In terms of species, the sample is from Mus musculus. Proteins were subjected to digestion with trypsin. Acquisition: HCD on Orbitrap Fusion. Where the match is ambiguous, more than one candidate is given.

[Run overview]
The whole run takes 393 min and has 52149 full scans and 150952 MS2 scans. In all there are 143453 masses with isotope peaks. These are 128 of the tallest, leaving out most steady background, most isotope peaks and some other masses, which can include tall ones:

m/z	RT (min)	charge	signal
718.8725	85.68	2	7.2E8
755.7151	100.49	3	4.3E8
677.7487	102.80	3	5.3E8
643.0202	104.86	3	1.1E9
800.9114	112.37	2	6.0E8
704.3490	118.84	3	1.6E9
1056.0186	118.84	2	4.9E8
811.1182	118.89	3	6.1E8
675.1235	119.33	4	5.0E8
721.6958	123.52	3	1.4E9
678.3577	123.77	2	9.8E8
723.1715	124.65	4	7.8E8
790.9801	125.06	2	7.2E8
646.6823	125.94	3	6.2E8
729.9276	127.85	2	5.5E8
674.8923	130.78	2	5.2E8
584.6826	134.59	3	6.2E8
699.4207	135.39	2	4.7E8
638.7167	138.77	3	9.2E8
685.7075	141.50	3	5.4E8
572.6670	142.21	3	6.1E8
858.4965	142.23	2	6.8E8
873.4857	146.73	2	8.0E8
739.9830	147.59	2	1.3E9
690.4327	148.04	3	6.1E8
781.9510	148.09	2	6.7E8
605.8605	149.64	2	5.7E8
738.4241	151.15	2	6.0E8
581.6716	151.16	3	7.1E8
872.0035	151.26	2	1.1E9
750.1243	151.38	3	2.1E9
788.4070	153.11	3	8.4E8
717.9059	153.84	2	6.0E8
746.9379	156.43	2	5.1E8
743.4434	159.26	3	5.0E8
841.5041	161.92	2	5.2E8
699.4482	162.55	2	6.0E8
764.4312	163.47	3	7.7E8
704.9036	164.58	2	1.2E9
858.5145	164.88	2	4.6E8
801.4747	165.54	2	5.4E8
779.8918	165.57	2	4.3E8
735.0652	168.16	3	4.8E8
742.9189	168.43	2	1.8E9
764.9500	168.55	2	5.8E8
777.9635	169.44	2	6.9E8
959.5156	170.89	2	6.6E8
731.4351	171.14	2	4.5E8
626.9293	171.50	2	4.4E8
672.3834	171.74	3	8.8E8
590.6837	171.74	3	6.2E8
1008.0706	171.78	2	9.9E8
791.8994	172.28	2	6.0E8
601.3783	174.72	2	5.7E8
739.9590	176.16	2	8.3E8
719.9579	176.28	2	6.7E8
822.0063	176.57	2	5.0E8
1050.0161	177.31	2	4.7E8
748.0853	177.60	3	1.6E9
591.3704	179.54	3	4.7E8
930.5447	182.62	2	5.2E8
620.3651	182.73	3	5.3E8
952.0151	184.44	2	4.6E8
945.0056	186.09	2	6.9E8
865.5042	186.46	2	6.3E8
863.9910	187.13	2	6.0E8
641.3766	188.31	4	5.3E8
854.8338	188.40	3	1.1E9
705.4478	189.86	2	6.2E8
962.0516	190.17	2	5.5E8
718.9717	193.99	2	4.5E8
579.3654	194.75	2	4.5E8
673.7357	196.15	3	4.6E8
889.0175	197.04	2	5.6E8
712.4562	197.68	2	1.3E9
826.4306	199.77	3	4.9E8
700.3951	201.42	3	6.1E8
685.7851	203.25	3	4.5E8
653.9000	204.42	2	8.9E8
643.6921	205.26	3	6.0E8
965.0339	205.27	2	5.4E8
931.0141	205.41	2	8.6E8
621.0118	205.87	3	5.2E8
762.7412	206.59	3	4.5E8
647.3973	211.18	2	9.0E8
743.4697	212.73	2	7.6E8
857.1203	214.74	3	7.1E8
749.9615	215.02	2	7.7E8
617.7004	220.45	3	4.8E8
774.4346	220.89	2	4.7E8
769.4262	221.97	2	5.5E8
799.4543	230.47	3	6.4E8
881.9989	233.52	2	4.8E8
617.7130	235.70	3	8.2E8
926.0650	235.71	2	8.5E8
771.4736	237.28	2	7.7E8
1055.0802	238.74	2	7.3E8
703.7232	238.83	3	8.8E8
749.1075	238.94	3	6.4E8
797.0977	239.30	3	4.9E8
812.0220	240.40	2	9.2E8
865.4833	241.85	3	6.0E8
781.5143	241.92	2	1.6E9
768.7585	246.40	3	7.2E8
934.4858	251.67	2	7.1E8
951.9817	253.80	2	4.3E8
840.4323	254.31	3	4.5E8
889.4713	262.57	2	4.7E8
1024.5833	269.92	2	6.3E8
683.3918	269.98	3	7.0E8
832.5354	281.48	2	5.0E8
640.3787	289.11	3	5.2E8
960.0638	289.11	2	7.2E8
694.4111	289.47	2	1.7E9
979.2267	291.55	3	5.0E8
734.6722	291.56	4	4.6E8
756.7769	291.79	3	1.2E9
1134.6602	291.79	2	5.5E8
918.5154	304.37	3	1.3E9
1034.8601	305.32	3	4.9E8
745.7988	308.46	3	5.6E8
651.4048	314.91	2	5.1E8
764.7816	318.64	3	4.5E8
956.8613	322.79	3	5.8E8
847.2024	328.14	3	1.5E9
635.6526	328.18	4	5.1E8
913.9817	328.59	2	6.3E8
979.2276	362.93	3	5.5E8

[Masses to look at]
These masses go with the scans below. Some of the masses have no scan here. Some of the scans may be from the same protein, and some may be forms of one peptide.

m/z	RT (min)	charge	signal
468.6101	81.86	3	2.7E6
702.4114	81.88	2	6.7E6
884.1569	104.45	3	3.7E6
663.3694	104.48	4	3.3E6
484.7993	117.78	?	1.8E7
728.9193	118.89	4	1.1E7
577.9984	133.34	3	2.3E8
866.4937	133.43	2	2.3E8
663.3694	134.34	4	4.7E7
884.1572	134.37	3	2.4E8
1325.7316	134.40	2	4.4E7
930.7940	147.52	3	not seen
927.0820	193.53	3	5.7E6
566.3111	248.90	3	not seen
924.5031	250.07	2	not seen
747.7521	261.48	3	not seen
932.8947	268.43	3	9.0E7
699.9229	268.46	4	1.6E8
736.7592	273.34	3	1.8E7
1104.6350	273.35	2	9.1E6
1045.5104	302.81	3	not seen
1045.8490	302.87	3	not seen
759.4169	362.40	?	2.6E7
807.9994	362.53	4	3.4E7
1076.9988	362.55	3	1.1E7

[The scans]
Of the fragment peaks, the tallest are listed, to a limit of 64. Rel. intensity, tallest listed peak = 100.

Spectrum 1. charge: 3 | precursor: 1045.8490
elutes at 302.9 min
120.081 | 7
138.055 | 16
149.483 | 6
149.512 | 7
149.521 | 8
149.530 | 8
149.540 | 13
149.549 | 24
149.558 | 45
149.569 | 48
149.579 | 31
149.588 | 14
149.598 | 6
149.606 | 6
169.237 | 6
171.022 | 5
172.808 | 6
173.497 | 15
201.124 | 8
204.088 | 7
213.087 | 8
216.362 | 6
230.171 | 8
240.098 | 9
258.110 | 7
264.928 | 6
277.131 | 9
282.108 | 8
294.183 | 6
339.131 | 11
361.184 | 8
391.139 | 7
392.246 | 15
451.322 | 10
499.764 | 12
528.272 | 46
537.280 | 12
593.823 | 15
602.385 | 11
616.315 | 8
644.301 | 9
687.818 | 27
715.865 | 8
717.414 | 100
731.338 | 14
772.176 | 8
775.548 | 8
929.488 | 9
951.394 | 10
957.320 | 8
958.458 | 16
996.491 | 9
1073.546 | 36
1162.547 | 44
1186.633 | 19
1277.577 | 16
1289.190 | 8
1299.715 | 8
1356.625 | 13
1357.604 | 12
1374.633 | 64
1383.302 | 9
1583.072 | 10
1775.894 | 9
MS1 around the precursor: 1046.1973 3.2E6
Proposed peptides:
1) [+304.2071]-SPLDPDSGLLSC[+57.0215]TLPN[+0.9840]GFGGLSGPEGER picked at isotope +1 | strong
Fragment annotation: {"361.18": "y3", "644.30": "y6", "731.34": "y7", "958.46": "y10", "1162.55": "y12", "1277.58": "y13", "1374.63": "y14", "687.82": "y14++", "392.25": "b1", "602.39": "b3", "717.41": "b4", "929.49": "b6", "1073.55": "b8", "1186.63": "b9", "1299.72": "b10", "1356.63": "y14-H2O", "1357.60": "y14-NH3", "201.12": "internal-LS", "213.09": "internal-DP", "120.08": "immonium F"}

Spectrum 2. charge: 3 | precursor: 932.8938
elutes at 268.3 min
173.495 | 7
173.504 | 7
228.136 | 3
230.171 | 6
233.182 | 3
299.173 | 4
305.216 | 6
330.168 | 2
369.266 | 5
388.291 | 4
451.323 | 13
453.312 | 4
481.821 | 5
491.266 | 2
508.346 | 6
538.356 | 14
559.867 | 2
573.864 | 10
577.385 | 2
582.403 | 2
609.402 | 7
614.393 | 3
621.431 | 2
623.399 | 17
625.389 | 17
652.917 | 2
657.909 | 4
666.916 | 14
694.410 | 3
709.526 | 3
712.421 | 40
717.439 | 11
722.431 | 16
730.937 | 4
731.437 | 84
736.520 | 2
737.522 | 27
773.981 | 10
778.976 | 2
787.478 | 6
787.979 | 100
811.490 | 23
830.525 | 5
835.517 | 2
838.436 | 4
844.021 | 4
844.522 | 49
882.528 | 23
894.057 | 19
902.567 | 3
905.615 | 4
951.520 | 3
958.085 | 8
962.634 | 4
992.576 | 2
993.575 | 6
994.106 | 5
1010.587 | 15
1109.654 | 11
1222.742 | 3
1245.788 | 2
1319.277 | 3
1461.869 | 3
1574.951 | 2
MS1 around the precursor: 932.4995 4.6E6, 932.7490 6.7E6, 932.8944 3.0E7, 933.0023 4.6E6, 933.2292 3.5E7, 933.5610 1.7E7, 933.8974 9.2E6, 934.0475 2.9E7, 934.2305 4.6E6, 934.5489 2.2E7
Proposed peptides:
1) [+304.2071]-K[+304.2071]PAGPSVSELIVQAVSSSK[+304.2071] | very strong
Fragment annotation: {"451.32": "y1", "538.36": "y2", "625.39": "y3", "712.42": "y4", "811.49": "y5", "882.53": "y6", "1010.59": "y7", "1109.65": "y8", "1222.74": "y9", "737.52": "b1", "369.27": "b1++", "905.62": "b3", "453.31": "b3++", "962.63": "b4", "481.82": "b4++", "573.86": "b6++", "1245.79": "b7", "623.40": "b7++", "666.92": "b8++", "1461.87": "b9", "731.44": "b9++", "1574.95": "b10", "787.98": "b10++", "844.52": "b11++", "894.06": "b12++", "958.09": "b13++", "694.41": "y4-H2O", "992.58": "y7-H2O", "614.39": "b7-H2O++", "657.91": "b8-H2O++", "722.43": "b9-H2O++", "778.98": "b10-H2O++", "835.52": "b11-H2O++", "709.53": "a1", "228.14": "internal-VQ", "299.17": "internal-VQA", "330.17": "internal-SEL", "305.22": "cleaved tag"}

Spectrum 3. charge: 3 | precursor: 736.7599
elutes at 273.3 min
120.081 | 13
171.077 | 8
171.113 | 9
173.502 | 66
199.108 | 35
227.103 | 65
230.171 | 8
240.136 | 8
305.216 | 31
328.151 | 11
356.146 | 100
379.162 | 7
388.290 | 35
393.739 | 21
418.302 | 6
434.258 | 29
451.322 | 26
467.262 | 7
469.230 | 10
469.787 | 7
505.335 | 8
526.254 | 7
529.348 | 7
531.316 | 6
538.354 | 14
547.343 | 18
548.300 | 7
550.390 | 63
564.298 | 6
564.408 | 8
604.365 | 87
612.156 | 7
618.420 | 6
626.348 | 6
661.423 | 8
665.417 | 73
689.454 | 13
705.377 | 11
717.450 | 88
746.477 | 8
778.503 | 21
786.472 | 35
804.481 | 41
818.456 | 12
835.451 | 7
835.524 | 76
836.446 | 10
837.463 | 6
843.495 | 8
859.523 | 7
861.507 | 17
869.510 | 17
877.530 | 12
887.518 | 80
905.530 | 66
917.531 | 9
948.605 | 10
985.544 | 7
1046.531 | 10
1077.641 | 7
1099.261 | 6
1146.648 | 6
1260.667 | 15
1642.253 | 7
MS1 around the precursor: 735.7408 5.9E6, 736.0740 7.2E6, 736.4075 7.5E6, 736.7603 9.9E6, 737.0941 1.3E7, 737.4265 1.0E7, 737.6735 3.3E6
Proposed peptides:
1) [+304.2071]-ELGISTPEELGLDK[+304.2071]V | very strong
Fragment annotation: {"550.39": "y2", "665.42": "y3", "778.50": "y4", "835.52": "y5", "948.61": "y6", "1077.64": "y7", "434.26": "b1", "547.34": "b2", "604.37": "b3", "717.45": "b4", "804.48": "b5", "905.53": "b6", "1260.67": "b9", "786.47": "b5-H2O", "887.52": "b6-H2O", "689.45": "a4", "877.53": "a6", "171.11": "internal-LG", "199.11": "internal-TP", "227.10": "internal-PE", "328.15": "internal-TPE", "356.15": "internal-PEE", "469.23": "internal-PEEL", "526.25": "internal-PEELG", "661.42": "internal-LDK[+304.2071]", "305.22": "cleaved tag"}

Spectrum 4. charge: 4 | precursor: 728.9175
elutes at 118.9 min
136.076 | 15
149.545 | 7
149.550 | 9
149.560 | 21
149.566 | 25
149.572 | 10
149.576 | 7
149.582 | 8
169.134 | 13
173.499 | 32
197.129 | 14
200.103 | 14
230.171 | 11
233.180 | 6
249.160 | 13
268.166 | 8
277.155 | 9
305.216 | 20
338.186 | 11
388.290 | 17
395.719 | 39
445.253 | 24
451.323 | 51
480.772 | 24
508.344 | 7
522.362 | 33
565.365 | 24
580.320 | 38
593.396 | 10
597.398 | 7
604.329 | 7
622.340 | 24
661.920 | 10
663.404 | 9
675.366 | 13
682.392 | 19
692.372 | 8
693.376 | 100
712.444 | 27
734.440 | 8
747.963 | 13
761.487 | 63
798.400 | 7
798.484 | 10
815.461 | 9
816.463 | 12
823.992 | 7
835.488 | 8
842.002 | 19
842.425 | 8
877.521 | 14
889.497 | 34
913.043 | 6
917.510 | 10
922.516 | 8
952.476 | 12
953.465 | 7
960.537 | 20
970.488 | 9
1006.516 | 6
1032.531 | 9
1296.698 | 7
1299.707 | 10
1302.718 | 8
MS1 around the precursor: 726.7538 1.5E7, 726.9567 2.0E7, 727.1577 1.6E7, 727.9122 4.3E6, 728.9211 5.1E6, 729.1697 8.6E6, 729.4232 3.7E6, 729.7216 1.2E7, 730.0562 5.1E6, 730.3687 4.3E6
Proposed peptides:
1) [+304.2071]-SETAPVAQAASTATEK[+304.2071]PAAAK[+304.2071] | very strong
Fragment annotation: {"451.32": "y1", "522.36": "y2", "593.40": "y3", "761.49": "y5", "597.40": "y6++", "661.92": "y7++", "712.44": "y8++", "747.96": "y9++", "798.48": "y10++", "842.00": "y11++", "877.52": "y12++", "913.04": "y13++", "622.34": "b3", "693.38": "b4", "889.50": "b6", "960.54": "b7", "604.33": "b3-H2O", "675.37": "b4-H2O", "169.13": "internal-PV-CO", "197.13": "internal-PV", "200.10": "internal-AQ", "268.17": "internal-APV", "663.40": "internal-TEK[+304.2071]", "734.44": "internal-ATEK[+304.2071]", "305.22": "cleaved tag"}

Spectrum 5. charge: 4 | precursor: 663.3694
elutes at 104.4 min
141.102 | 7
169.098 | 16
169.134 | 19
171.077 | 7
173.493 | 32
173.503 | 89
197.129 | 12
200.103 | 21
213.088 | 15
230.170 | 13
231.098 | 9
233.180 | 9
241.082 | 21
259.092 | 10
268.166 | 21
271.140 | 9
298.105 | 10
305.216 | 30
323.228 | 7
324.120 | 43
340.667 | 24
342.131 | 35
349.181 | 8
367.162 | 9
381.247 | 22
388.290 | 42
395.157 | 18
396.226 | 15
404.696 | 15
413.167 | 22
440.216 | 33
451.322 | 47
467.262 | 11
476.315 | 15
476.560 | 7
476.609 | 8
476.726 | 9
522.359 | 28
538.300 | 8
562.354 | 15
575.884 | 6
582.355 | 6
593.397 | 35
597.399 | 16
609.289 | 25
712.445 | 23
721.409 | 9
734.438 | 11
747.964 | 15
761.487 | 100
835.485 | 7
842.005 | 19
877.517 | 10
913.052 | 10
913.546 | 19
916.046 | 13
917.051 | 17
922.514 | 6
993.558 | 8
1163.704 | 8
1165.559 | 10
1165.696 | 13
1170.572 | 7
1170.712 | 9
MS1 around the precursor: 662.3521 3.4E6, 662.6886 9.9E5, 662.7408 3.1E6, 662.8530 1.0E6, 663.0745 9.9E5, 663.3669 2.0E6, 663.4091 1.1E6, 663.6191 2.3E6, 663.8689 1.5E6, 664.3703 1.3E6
Compared with scan 4, this peptide measures about 262.19 Da lighter. Shared peaks include scan 4's y2, y3, y5, y6++, y8++, y9++, y11++ and y12++.
Proposed peptides:
1) [+42.0106]-SETAPVAQAASTATEK[+304.2071]PAAAK[+304.2071] | very strong
Fragment annotation: {"451.32": "y1", "522.36": "y2", "593.40": "y3", "761.49": "y5", "381.25": "y5++", "597.40": "y6++", "712.45": "y8++", "747.96": "y9++", "842.01": "y11++", "877.52": "y12++", "259.09": "b2", "241.08": "b2-H2O", "342.13": "b3-H2O", "413.17": "b4-H2O", "609.29": "b6-H2O", "231.10": "a2", "268.17": "internal-APV", "271.14": "internal-AQA", "396.23": "internal-PVAQ", "467.26": "internal-PVAQA", "538.30": "internal-PVAQAA", "734.44": "internal-ATEK[+304.2071]", "305.22": "cleaved tag"}

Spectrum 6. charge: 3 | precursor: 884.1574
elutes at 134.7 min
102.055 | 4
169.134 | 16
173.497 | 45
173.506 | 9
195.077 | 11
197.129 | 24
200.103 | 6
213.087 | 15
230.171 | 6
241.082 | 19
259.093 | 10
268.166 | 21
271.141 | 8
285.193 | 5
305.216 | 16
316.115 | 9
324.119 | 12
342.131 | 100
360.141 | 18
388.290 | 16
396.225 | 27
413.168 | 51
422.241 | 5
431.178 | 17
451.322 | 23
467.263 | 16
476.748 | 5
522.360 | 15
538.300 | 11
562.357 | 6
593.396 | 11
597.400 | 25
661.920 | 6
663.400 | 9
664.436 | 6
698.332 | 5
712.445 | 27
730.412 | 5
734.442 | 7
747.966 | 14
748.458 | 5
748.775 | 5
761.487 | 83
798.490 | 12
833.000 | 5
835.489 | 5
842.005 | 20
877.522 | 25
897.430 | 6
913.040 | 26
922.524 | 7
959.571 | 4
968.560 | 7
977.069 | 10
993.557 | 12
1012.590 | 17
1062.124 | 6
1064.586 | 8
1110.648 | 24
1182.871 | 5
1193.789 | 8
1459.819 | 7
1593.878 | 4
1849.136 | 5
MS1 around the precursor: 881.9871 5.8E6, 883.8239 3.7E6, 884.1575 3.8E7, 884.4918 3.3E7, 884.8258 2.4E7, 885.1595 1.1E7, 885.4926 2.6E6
Same neutral mass as scan 5, at another charge, but 30 min later. Shared peaks include that scan's y2, y3, y5, y6++, y8++, y9++, y11++ and y12++.
Proposed peptides:
1) [+42.0106]-SETAPVAQAASTATEK[+304.2071]PAAAK[+304.2071] | very strong
Fragment annotation: {"451.32": "y1", "522.36": "y2", "593.40": "y3", "664.44": "y4", "761.49": "y5", "1193.79": "y6", "597.40": "y6++", "661.92": "y7++", "712.45": "y8++", "747.97": "y9++", "798.49": "y10++", "842.01": "y11++", "877.52": "y12++", "913.04": "y13++", "977.07": "y14++", "1012.59": "y15++", "1062.12": "y16++", "1110.65": "y17++", "259.09": "b2", "360.14": "b3", "431.18": "b4", "698.33": "b7", "897.43": "b9", "833.00": "y11-H2O++", "968.56": "y14-NH3++", "241.08": "b2-H2O", "342.13": "b3-H2O", "413.17": "b4-H2O", "102.06": "a1", "169.13": "internal-PV-CO", "197.13": "internal-PV", "200.10": "internal-AQ", "268.17": "internal-APV", "271.14": "internal-AQA", "396.23": "internal-PVAQ", "467.26": "internal-PVAQA", "538.30": "internal-PVAQAA", "562.36": "internal-EK[+304.2071]", "663.40": "internal-TEK[+304.2071]", "734.44": "internal-ATEK[+304.2071]", "305.22": "cleaved tag"}

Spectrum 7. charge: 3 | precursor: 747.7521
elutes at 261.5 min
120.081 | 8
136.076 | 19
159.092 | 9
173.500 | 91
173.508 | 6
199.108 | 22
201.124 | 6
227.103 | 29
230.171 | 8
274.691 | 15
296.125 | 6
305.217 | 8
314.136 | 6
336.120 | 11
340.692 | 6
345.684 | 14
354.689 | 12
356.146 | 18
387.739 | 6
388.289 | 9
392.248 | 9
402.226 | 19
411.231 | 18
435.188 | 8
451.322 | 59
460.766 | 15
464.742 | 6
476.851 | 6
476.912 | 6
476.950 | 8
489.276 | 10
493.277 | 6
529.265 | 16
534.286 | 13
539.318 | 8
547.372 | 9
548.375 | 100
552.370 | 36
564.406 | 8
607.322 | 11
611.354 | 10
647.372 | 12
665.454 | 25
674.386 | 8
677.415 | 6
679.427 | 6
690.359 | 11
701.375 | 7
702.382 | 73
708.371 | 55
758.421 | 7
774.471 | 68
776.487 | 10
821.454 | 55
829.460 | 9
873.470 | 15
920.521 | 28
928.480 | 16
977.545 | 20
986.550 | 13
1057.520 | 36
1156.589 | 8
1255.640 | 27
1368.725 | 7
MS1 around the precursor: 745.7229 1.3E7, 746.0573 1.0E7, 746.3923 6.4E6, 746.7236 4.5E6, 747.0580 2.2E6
Proposed peptides:
1) [+304.2071]-GMNTLVGYDLVPEPK[+304.2071] | very strong
Fragment annotation: {"451.32": "y1", "548.38": "y2", "274.69": "y2++", "677.42": "y3", "774.47": "y4", "387.74": "y4++", "493.28": "b2", "607.32": "b3", "708.37": "b4", "821.45": "b5", "920.52": "b6", "977.55": "b7", "1255.64": "b9", "1368.73": "b10", "690.36": "b4-H2O", "199.11": "internal-PE-CO", "227.10": "internal-PE", "336.12": "internal-GYD", "435.19": "internal-VGYD", "136.08": "immonium Y", "305.22": "cleaved tag"}

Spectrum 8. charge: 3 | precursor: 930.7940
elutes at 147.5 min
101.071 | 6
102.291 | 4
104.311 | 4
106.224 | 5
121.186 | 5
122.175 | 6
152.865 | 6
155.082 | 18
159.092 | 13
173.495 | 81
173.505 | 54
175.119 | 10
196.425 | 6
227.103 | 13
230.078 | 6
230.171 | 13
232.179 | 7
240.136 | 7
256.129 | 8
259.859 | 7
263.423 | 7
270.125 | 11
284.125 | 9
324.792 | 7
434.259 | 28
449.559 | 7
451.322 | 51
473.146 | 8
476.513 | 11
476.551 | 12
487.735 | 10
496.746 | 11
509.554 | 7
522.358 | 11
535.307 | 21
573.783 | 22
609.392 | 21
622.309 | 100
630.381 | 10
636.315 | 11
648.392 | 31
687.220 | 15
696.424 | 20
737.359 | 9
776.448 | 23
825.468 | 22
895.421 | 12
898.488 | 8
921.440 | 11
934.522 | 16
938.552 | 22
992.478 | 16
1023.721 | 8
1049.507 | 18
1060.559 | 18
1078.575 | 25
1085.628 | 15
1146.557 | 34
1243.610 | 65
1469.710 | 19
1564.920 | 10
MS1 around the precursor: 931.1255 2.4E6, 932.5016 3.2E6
Proposed peptides:
1) [+304.2071]-ETIQGTGSWGPEPPGPGTTYSNPR | very strong
Fragment annotation: {"175.12": "y1", "636.32": "y5", "737.36": "y6", "992.48": "y9", "496.75": "y9++", "1049.51": "y10", "1146.56": "y11", "573.78": "y11++", "1243.61": "y12", "622.31": "y12++", "1469.71": "y14", "434.26": "b1", "535.31": "b2", "648.39": "b3", "776.45": "b4", "934.52": "b6", "1078.58": "b8", "487.74": "y9-H2O++", "630.38": "b3-H2O", "1060.56": "b8-H2O", "155.08": "internal-GP", "227.10": "internal-PE", "256.13": "internal-PGT", "284.13": "internal-GPE", "101.07": "immonium Q", "159.09": "immonium W"}

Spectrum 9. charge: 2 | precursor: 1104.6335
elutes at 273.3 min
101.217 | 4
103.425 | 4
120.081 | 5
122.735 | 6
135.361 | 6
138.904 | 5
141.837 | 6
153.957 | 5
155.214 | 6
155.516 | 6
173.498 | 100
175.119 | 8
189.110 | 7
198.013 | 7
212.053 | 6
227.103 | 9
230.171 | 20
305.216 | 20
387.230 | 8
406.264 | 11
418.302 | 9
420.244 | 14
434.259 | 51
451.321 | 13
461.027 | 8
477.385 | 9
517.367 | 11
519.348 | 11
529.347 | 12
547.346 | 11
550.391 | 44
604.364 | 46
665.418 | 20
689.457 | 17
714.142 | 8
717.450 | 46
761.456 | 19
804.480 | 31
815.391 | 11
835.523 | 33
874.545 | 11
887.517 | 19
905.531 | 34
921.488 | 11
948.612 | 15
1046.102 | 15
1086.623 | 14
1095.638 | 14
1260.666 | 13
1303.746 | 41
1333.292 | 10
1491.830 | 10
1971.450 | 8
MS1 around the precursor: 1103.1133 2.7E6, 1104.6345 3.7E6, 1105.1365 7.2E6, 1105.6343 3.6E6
The same neutral mass as scan 3, at another charge and at about the same time. The peaks in common include that scan's b4, b5, b6, b9, y2, y3, y5 and y6.
Proposed peptides:
1) [+304.2071]-ELGISTPEELGLDK[+304.2071]V | very strong
Fragment annotation: {"550.39": "y2", "665.42": "y3", "835.52": "y5", "948.61": "y6", "1303.75": "y9", "1491.83": "y11", "434.26": "b1", "547.35": "b2", "604.36": "b3", "717.45": "b4", "804.48": "b5", "905.53": "b6", "1260.67": "b9", "1046.10": "b14++", "887.52": "b6-H2O", "406.26": "a1", "519.35": "a2", "689.46": "a4", "1095.64": "prec-H2O++", "227.10": "internal-PE", "305.22": "cleaved tag"}

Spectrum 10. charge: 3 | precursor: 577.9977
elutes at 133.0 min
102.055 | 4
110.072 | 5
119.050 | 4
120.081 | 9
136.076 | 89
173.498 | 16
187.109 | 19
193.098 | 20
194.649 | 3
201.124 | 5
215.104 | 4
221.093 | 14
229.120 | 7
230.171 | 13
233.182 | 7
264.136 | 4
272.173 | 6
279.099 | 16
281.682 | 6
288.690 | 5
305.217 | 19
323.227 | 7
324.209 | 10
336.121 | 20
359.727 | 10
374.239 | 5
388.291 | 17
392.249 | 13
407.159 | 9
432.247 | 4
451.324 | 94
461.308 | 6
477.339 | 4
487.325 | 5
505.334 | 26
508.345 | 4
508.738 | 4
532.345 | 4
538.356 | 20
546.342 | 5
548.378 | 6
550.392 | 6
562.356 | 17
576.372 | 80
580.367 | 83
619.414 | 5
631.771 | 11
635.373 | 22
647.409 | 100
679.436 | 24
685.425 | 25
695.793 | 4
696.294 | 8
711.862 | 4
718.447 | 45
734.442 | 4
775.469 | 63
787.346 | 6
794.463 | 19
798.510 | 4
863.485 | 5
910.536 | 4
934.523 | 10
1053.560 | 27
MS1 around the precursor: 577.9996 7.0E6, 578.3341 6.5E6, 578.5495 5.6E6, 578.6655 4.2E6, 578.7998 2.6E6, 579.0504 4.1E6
Proposed peptides:
1) [+304.2071]-SLAAAGYDVEK[+304.2071] | very strong
Fragment annotation: {"451.32": "y1", "580.37": "y2", "679.44": "y3", "794.46": "y4", "392.25": "b1", "505.33": "b2", "576.37": "b3", "647.41": "b4", "718.45": "b5", "775.47": "b6", "1053.56": "b8", "562.36": "y2-H2O", "281.68": "y2-H2O++", "487.33": "b2-H2O", "477.34": "a2", "548.38": "a3", "619.41": "a4", "187.11": "internal-DV-CO", "193.10": "internal-GY-CO", "201.12": "internal-VE-CO", "215.10": "internal-DV", "221.09": "internal-GY", "229.12": "internal-VE", "279.10": "internal-YD", "336.12": "internal-GYD", "407.16": "internal-AGYD", "102.06": "immonium E", "136.08": "immonium Y", "305.22": "cleaved tag"}

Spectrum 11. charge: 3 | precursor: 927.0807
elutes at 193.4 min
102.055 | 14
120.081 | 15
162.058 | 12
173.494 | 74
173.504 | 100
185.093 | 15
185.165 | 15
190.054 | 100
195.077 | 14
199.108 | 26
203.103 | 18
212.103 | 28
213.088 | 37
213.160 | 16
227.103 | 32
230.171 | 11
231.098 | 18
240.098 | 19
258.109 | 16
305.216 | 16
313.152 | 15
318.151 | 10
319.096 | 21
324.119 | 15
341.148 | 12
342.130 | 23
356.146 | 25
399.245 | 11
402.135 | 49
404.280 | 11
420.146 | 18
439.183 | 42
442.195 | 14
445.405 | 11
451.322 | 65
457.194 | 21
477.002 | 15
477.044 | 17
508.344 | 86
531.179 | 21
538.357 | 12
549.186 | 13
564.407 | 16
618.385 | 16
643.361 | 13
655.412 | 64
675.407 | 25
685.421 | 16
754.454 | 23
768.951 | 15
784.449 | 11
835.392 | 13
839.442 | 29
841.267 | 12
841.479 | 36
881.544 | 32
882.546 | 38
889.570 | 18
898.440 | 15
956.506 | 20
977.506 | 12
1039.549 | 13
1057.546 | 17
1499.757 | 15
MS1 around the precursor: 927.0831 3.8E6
Proposed peptides: no peptide assigned

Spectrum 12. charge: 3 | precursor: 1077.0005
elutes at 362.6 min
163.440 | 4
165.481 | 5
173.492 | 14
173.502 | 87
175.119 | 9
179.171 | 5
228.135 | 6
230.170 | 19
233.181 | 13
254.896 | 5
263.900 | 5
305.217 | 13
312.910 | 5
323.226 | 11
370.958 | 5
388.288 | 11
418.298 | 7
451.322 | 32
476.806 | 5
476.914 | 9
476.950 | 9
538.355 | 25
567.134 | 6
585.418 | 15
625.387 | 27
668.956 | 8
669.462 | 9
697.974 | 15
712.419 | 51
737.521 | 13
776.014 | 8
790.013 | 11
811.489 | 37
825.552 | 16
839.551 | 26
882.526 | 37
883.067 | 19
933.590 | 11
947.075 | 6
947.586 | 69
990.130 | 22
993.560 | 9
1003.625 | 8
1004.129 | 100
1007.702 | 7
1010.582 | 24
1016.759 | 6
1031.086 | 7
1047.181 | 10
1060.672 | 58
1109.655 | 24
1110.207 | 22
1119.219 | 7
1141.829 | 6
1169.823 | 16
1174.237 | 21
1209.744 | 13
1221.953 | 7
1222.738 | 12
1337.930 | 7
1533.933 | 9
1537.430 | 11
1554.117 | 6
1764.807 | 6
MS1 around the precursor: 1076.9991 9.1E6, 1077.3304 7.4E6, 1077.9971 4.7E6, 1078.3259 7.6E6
Against scan 2, the neutral mass is about 432.32 Da heavier. The peaks in common include that scan's y2, y3, y4, y5, y6, y7, y8 and y9. Shifted by that mass, divided by the ion's charge: scan 2's b1++ to 585.42 (b2++ here), b3++ to 669.46 (b4++ here), b4++ to 697.97 (b5++ here), b6++ to 790.01 (b7++ here), b7++ to 839.55 (b8++ here).
Proposed peptides:
1) [+304.2071]-K[+304.2071]K[+304.2071]PAGPSVSELIVQAVSSSK[+304.2071] | very strong
Fragment annotation: {"451.32": "y1", "538.36": "y2", "625.39": "y3", "712.42": "y4", "811.49": "y5", "882.53": "y6", "1010.58": "y7", "1109.66": "y8", "1222.74": "y9", "737.52": "b1", "1169.82": "b2", "585.42": "b2++", "669.46": "b4++", "697.97": "b5++", "790.01": "b7++", "839.55": "b8++", "883.07": "b9++", "947.59": "b10++", "1004.13": "b11++", "1060.67": "b12++", "1110.21": "b13++", "1174.24": "b14++", "1209.74": "b15++", "993.56": "y7-NH3", "1141.83": "a2", "228.14": "internal-VQ", "305.22": "cleaved tag"}

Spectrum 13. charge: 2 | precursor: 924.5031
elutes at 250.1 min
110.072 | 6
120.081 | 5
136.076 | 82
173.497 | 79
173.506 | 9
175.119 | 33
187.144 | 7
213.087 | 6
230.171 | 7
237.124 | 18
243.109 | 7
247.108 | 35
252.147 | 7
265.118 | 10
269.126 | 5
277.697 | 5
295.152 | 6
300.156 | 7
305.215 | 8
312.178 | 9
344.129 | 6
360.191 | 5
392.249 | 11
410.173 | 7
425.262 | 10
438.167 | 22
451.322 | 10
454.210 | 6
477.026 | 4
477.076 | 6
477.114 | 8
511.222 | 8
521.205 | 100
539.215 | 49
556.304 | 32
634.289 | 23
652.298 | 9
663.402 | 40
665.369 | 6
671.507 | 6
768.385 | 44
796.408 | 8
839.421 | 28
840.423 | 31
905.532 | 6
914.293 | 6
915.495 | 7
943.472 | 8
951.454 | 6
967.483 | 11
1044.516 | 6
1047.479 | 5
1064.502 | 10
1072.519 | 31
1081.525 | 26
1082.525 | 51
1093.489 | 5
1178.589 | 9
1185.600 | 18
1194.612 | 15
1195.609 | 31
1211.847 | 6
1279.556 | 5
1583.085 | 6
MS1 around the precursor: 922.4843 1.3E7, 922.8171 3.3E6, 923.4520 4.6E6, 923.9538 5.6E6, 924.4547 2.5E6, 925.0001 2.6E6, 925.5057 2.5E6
Proposed peptides:
1) [+304.2071]-SLC[+57.0215]MFEIPK[+304.2071]D | strong
Fragment annotation: {"663.40": "y3", "905.53": "y5", "392.25": "b1", "665.37": "b3", "796.41": "b4", "943.47": "b5", "1072.52": "b6", "1185.60": "b7", "1044.52": "a6", "915.50": "prec-H2O++", "120.08": "immonium F", "305.22": "cleaved tag"}

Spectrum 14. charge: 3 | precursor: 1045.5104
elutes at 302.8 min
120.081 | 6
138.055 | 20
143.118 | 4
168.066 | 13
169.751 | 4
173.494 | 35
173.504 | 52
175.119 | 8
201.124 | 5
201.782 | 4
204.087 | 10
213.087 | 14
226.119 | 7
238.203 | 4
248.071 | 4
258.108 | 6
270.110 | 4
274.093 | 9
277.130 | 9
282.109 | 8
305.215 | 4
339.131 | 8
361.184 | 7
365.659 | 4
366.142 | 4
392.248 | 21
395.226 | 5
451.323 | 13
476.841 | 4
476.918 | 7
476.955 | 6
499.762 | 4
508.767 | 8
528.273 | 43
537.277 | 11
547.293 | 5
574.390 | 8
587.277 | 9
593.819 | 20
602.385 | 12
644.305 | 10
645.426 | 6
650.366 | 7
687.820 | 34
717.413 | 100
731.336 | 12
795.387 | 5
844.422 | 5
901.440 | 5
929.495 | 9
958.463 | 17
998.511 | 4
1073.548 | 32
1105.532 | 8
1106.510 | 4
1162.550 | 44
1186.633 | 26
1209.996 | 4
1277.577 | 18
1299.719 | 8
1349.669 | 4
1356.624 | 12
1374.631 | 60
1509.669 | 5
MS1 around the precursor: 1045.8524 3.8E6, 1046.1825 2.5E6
Proposed peptides:
1) [+304.2071]-SPLDPDSGLLSC[+57.0215]TLPN[+0.9840]GFGGLSGPEGER | strong
Fragment annotation: {"175.12": "y1", "361.18": "y3", "587.28": "y5", "644.31": "y6", "731.34": "y7", "844.42": "y8", "901.44": "y9", "958.46": "y10", "1105.53": "y11", "1162.55": "y12", "1277.58": "y13", "1374.63": "y14", "687.82": "y14++", "392.25": "b1", "602.39": "b3", "717.41": "b4", "929.50": "b6", "1073.55": "b8", "1186.63": "b9", "1299.72": "b10", "1356.62": "y14-H2O", "998.51": "b7-H2O", "574.39": "a3", "201.12": "internal-LS", "213.09": "internal-DP", "248.07": "internal-SC[+57.0215]", "270.11": "internal-PN[+0.9840]G", "120.08": "immonium F", "305.22": "cleaved tag"}

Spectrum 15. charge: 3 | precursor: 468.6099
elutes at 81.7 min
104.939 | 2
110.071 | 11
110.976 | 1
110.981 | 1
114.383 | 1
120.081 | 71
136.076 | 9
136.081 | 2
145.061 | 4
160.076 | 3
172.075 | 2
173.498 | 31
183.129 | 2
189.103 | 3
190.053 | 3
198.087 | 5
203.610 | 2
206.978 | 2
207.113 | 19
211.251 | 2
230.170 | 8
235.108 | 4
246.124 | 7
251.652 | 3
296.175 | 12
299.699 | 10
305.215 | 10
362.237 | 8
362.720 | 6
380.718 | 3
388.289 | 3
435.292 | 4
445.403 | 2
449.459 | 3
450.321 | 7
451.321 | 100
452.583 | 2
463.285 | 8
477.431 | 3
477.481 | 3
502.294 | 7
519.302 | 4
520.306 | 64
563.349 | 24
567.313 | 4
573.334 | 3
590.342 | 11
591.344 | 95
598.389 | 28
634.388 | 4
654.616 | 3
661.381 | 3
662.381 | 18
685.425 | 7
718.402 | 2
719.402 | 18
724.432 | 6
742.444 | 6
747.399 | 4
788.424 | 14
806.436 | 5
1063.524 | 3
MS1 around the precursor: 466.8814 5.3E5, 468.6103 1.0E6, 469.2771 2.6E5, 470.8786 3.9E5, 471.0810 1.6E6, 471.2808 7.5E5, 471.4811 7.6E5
Proposed peptides:
1) [+304.2071]-GTGAAGSFK[+304.2071] | very strong
Fragment annotation: {"451.32": "y1", "598.39": "y2", "299.70": "y2++", "685.43": "y3", "742.44": "y4", "362.24": "b1", "463.29": "b2", "520.31": "b3", "591.34": "b4", "662.38": "b5", "719.40": "b6", "806.44": "b7", "724.43": "y4-H2O", "362.72": "y4-H2O++", "502.29": "b3-H2O", "573.33": "b4-H2O", "788.42": "b7-H2O", "435.29": "a2", "563.35": "a4", "634.39": "a5", "145.06": "internal-GS", "207.11": "internal-SF-CO", "235.11": "internal-SF", "120.08": "immonium F", "305.22": "cleaved tag"}

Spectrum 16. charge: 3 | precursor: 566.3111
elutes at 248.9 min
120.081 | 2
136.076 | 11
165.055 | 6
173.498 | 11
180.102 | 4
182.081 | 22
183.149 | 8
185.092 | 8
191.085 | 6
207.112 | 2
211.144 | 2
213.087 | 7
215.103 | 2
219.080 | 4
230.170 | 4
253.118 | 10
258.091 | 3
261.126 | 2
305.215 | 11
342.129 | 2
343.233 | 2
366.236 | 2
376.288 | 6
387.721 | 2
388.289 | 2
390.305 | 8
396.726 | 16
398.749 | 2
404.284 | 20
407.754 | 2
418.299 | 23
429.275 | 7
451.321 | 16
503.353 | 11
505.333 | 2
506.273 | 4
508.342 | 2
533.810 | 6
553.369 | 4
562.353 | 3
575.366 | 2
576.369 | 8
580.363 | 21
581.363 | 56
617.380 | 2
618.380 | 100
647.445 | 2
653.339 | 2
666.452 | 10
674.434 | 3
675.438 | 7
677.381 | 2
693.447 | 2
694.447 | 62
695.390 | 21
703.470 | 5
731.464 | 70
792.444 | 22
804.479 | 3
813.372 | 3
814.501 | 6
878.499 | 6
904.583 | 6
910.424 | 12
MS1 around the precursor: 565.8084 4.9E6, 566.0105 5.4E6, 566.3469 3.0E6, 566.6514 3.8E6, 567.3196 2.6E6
Proposed peptides: unassigned
Some peaks fit a peptide that may have been co-isolated: [+304.2071]-VTAVIPC[+57.0215]FPYAR, charge 3, m/z 566.65; its peaks: b2 505.33, y4 506.27, b3 576.37, y5 653.34, b4 675.44, y6 813.37, y7 910.42

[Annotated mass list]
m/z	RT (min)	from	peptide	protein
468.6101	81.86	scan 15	[+304.2071]-GTGAAGSFK[+304.2071]	H1-1
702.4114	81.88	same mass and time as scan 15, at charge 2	[+304.2071]-GTGAAGSFK[+304.2071]	H1-1
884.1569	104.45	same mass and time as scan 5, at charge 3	[+42.0106]-SETAPVAQAASTATEK[+304.2071]PAAAK[+304.2071]	H1-1
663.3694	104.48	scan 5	[+42.0106]-SETAPVAQAASTATEK[+304.2071]PAAAK[+304.2071]	H1-1
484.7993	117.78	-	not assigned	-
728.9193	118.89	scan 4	[+304.2071]-SETAPVAQAASTATEK[+304.2071]PAAAK[+304.2071]	H1-1
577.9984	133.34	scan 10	[+304.2071]-SLAAAGYDVEK[+304.2071]	H1-1
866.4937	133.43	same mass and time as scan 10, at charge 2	[+304.2071]-SLAAAGYDVEK[+304.2071]	H1-1
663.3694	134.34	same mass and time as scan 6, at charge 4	[+42.0106]-SETAPVAQAASTATEK[+304.2071]PAAAK[+304.2071]	H1-1
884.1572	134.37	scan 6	[+42.0106]-SETAPVAQAASTATEK[+304.2071]PAAAK[+304.2071]	H1-1
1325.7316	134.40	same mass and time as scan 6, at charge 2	[+42.0106]-SETAPVAQAASTATEK[+304.2071]PAAAK[+304.2071]	H1-1
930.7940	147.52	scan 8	[+304.2071]-ETIQGTGSWGPEPPGPGTTYSNPR	Senp3
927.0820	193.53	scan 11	not assigned	-
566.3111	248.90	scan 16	not assigned	-
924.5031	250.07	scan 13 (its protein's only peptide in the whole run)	[+304.2071]-SLC[+57.0215]MFEIPK[+304.2071]D	Med9 (rests on one peptide)
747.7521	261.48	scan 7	[+304.2071]-GMNTLVGYDLVPEPK[+304.2071]	Cox5a
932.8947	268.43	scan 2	[+304.2071]-K[+304.2071]PAGPSVSELIVQAVSSSK[+304.2071]	H1-1
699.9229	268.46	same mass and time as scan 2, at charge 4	[+304.2071]-K[+304.2071]PAGPSVSELIVQAVSSSK[+304.2071]	H1-1
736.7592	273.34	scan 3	[+304.2071]-ELGISTPEELGLDK[+304.2071]V	Cox5a
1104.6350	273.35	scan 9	[+304.2071]-ELGISTPEELGLDK[+304.2071]V	Cox5a
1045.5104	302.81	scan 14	[+304.2071]-SPLDPDSGLLSC[+57.0215]TLPN[+0.9840]GFGGLSGPEGER	Senp3
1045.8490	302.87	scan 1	[+304.2071]-SPLDPDSGLLSC[+57.0215]TLPN[+0.9840]GFGGLSGPEGER picked at isotope +1	Senp3
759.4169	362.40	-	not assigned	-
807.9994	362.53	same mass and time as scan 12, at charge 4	[+304.2071]-K[+304.2071]K[+304.2071]PAGPSVSELIVQAVSSSK[+304.2071]	H1-1
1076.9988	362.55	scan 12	[+304.2071]-K[+304.2071]K[+304.2071]PAGPSVSELIVQAVSSSK[+304.2071]	H1-1

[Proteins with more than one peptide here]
- Scans 1, 8 and 14: 2 peptides of Sentrin-specific protease 3 (Senp3, Q9EP97). These scans cover residues 3-26 and 226-253 of its 568 residues.
- Scans 2, 4, 5, 6, 10, 12 and 15: 5 peptides of Histone H1.1 (H1-1, P43275). These scans cover residues 2-22, 35-54, 67-77 and 100-108 of its 213 residues.
- Scans 3, 7 and 9: 2 peptides of Cytochrome c oxidase subunit 5A, mitochondrial (Cox5a, P12787). These scans cover residues 69-83 and 132-146 of its 146 residues.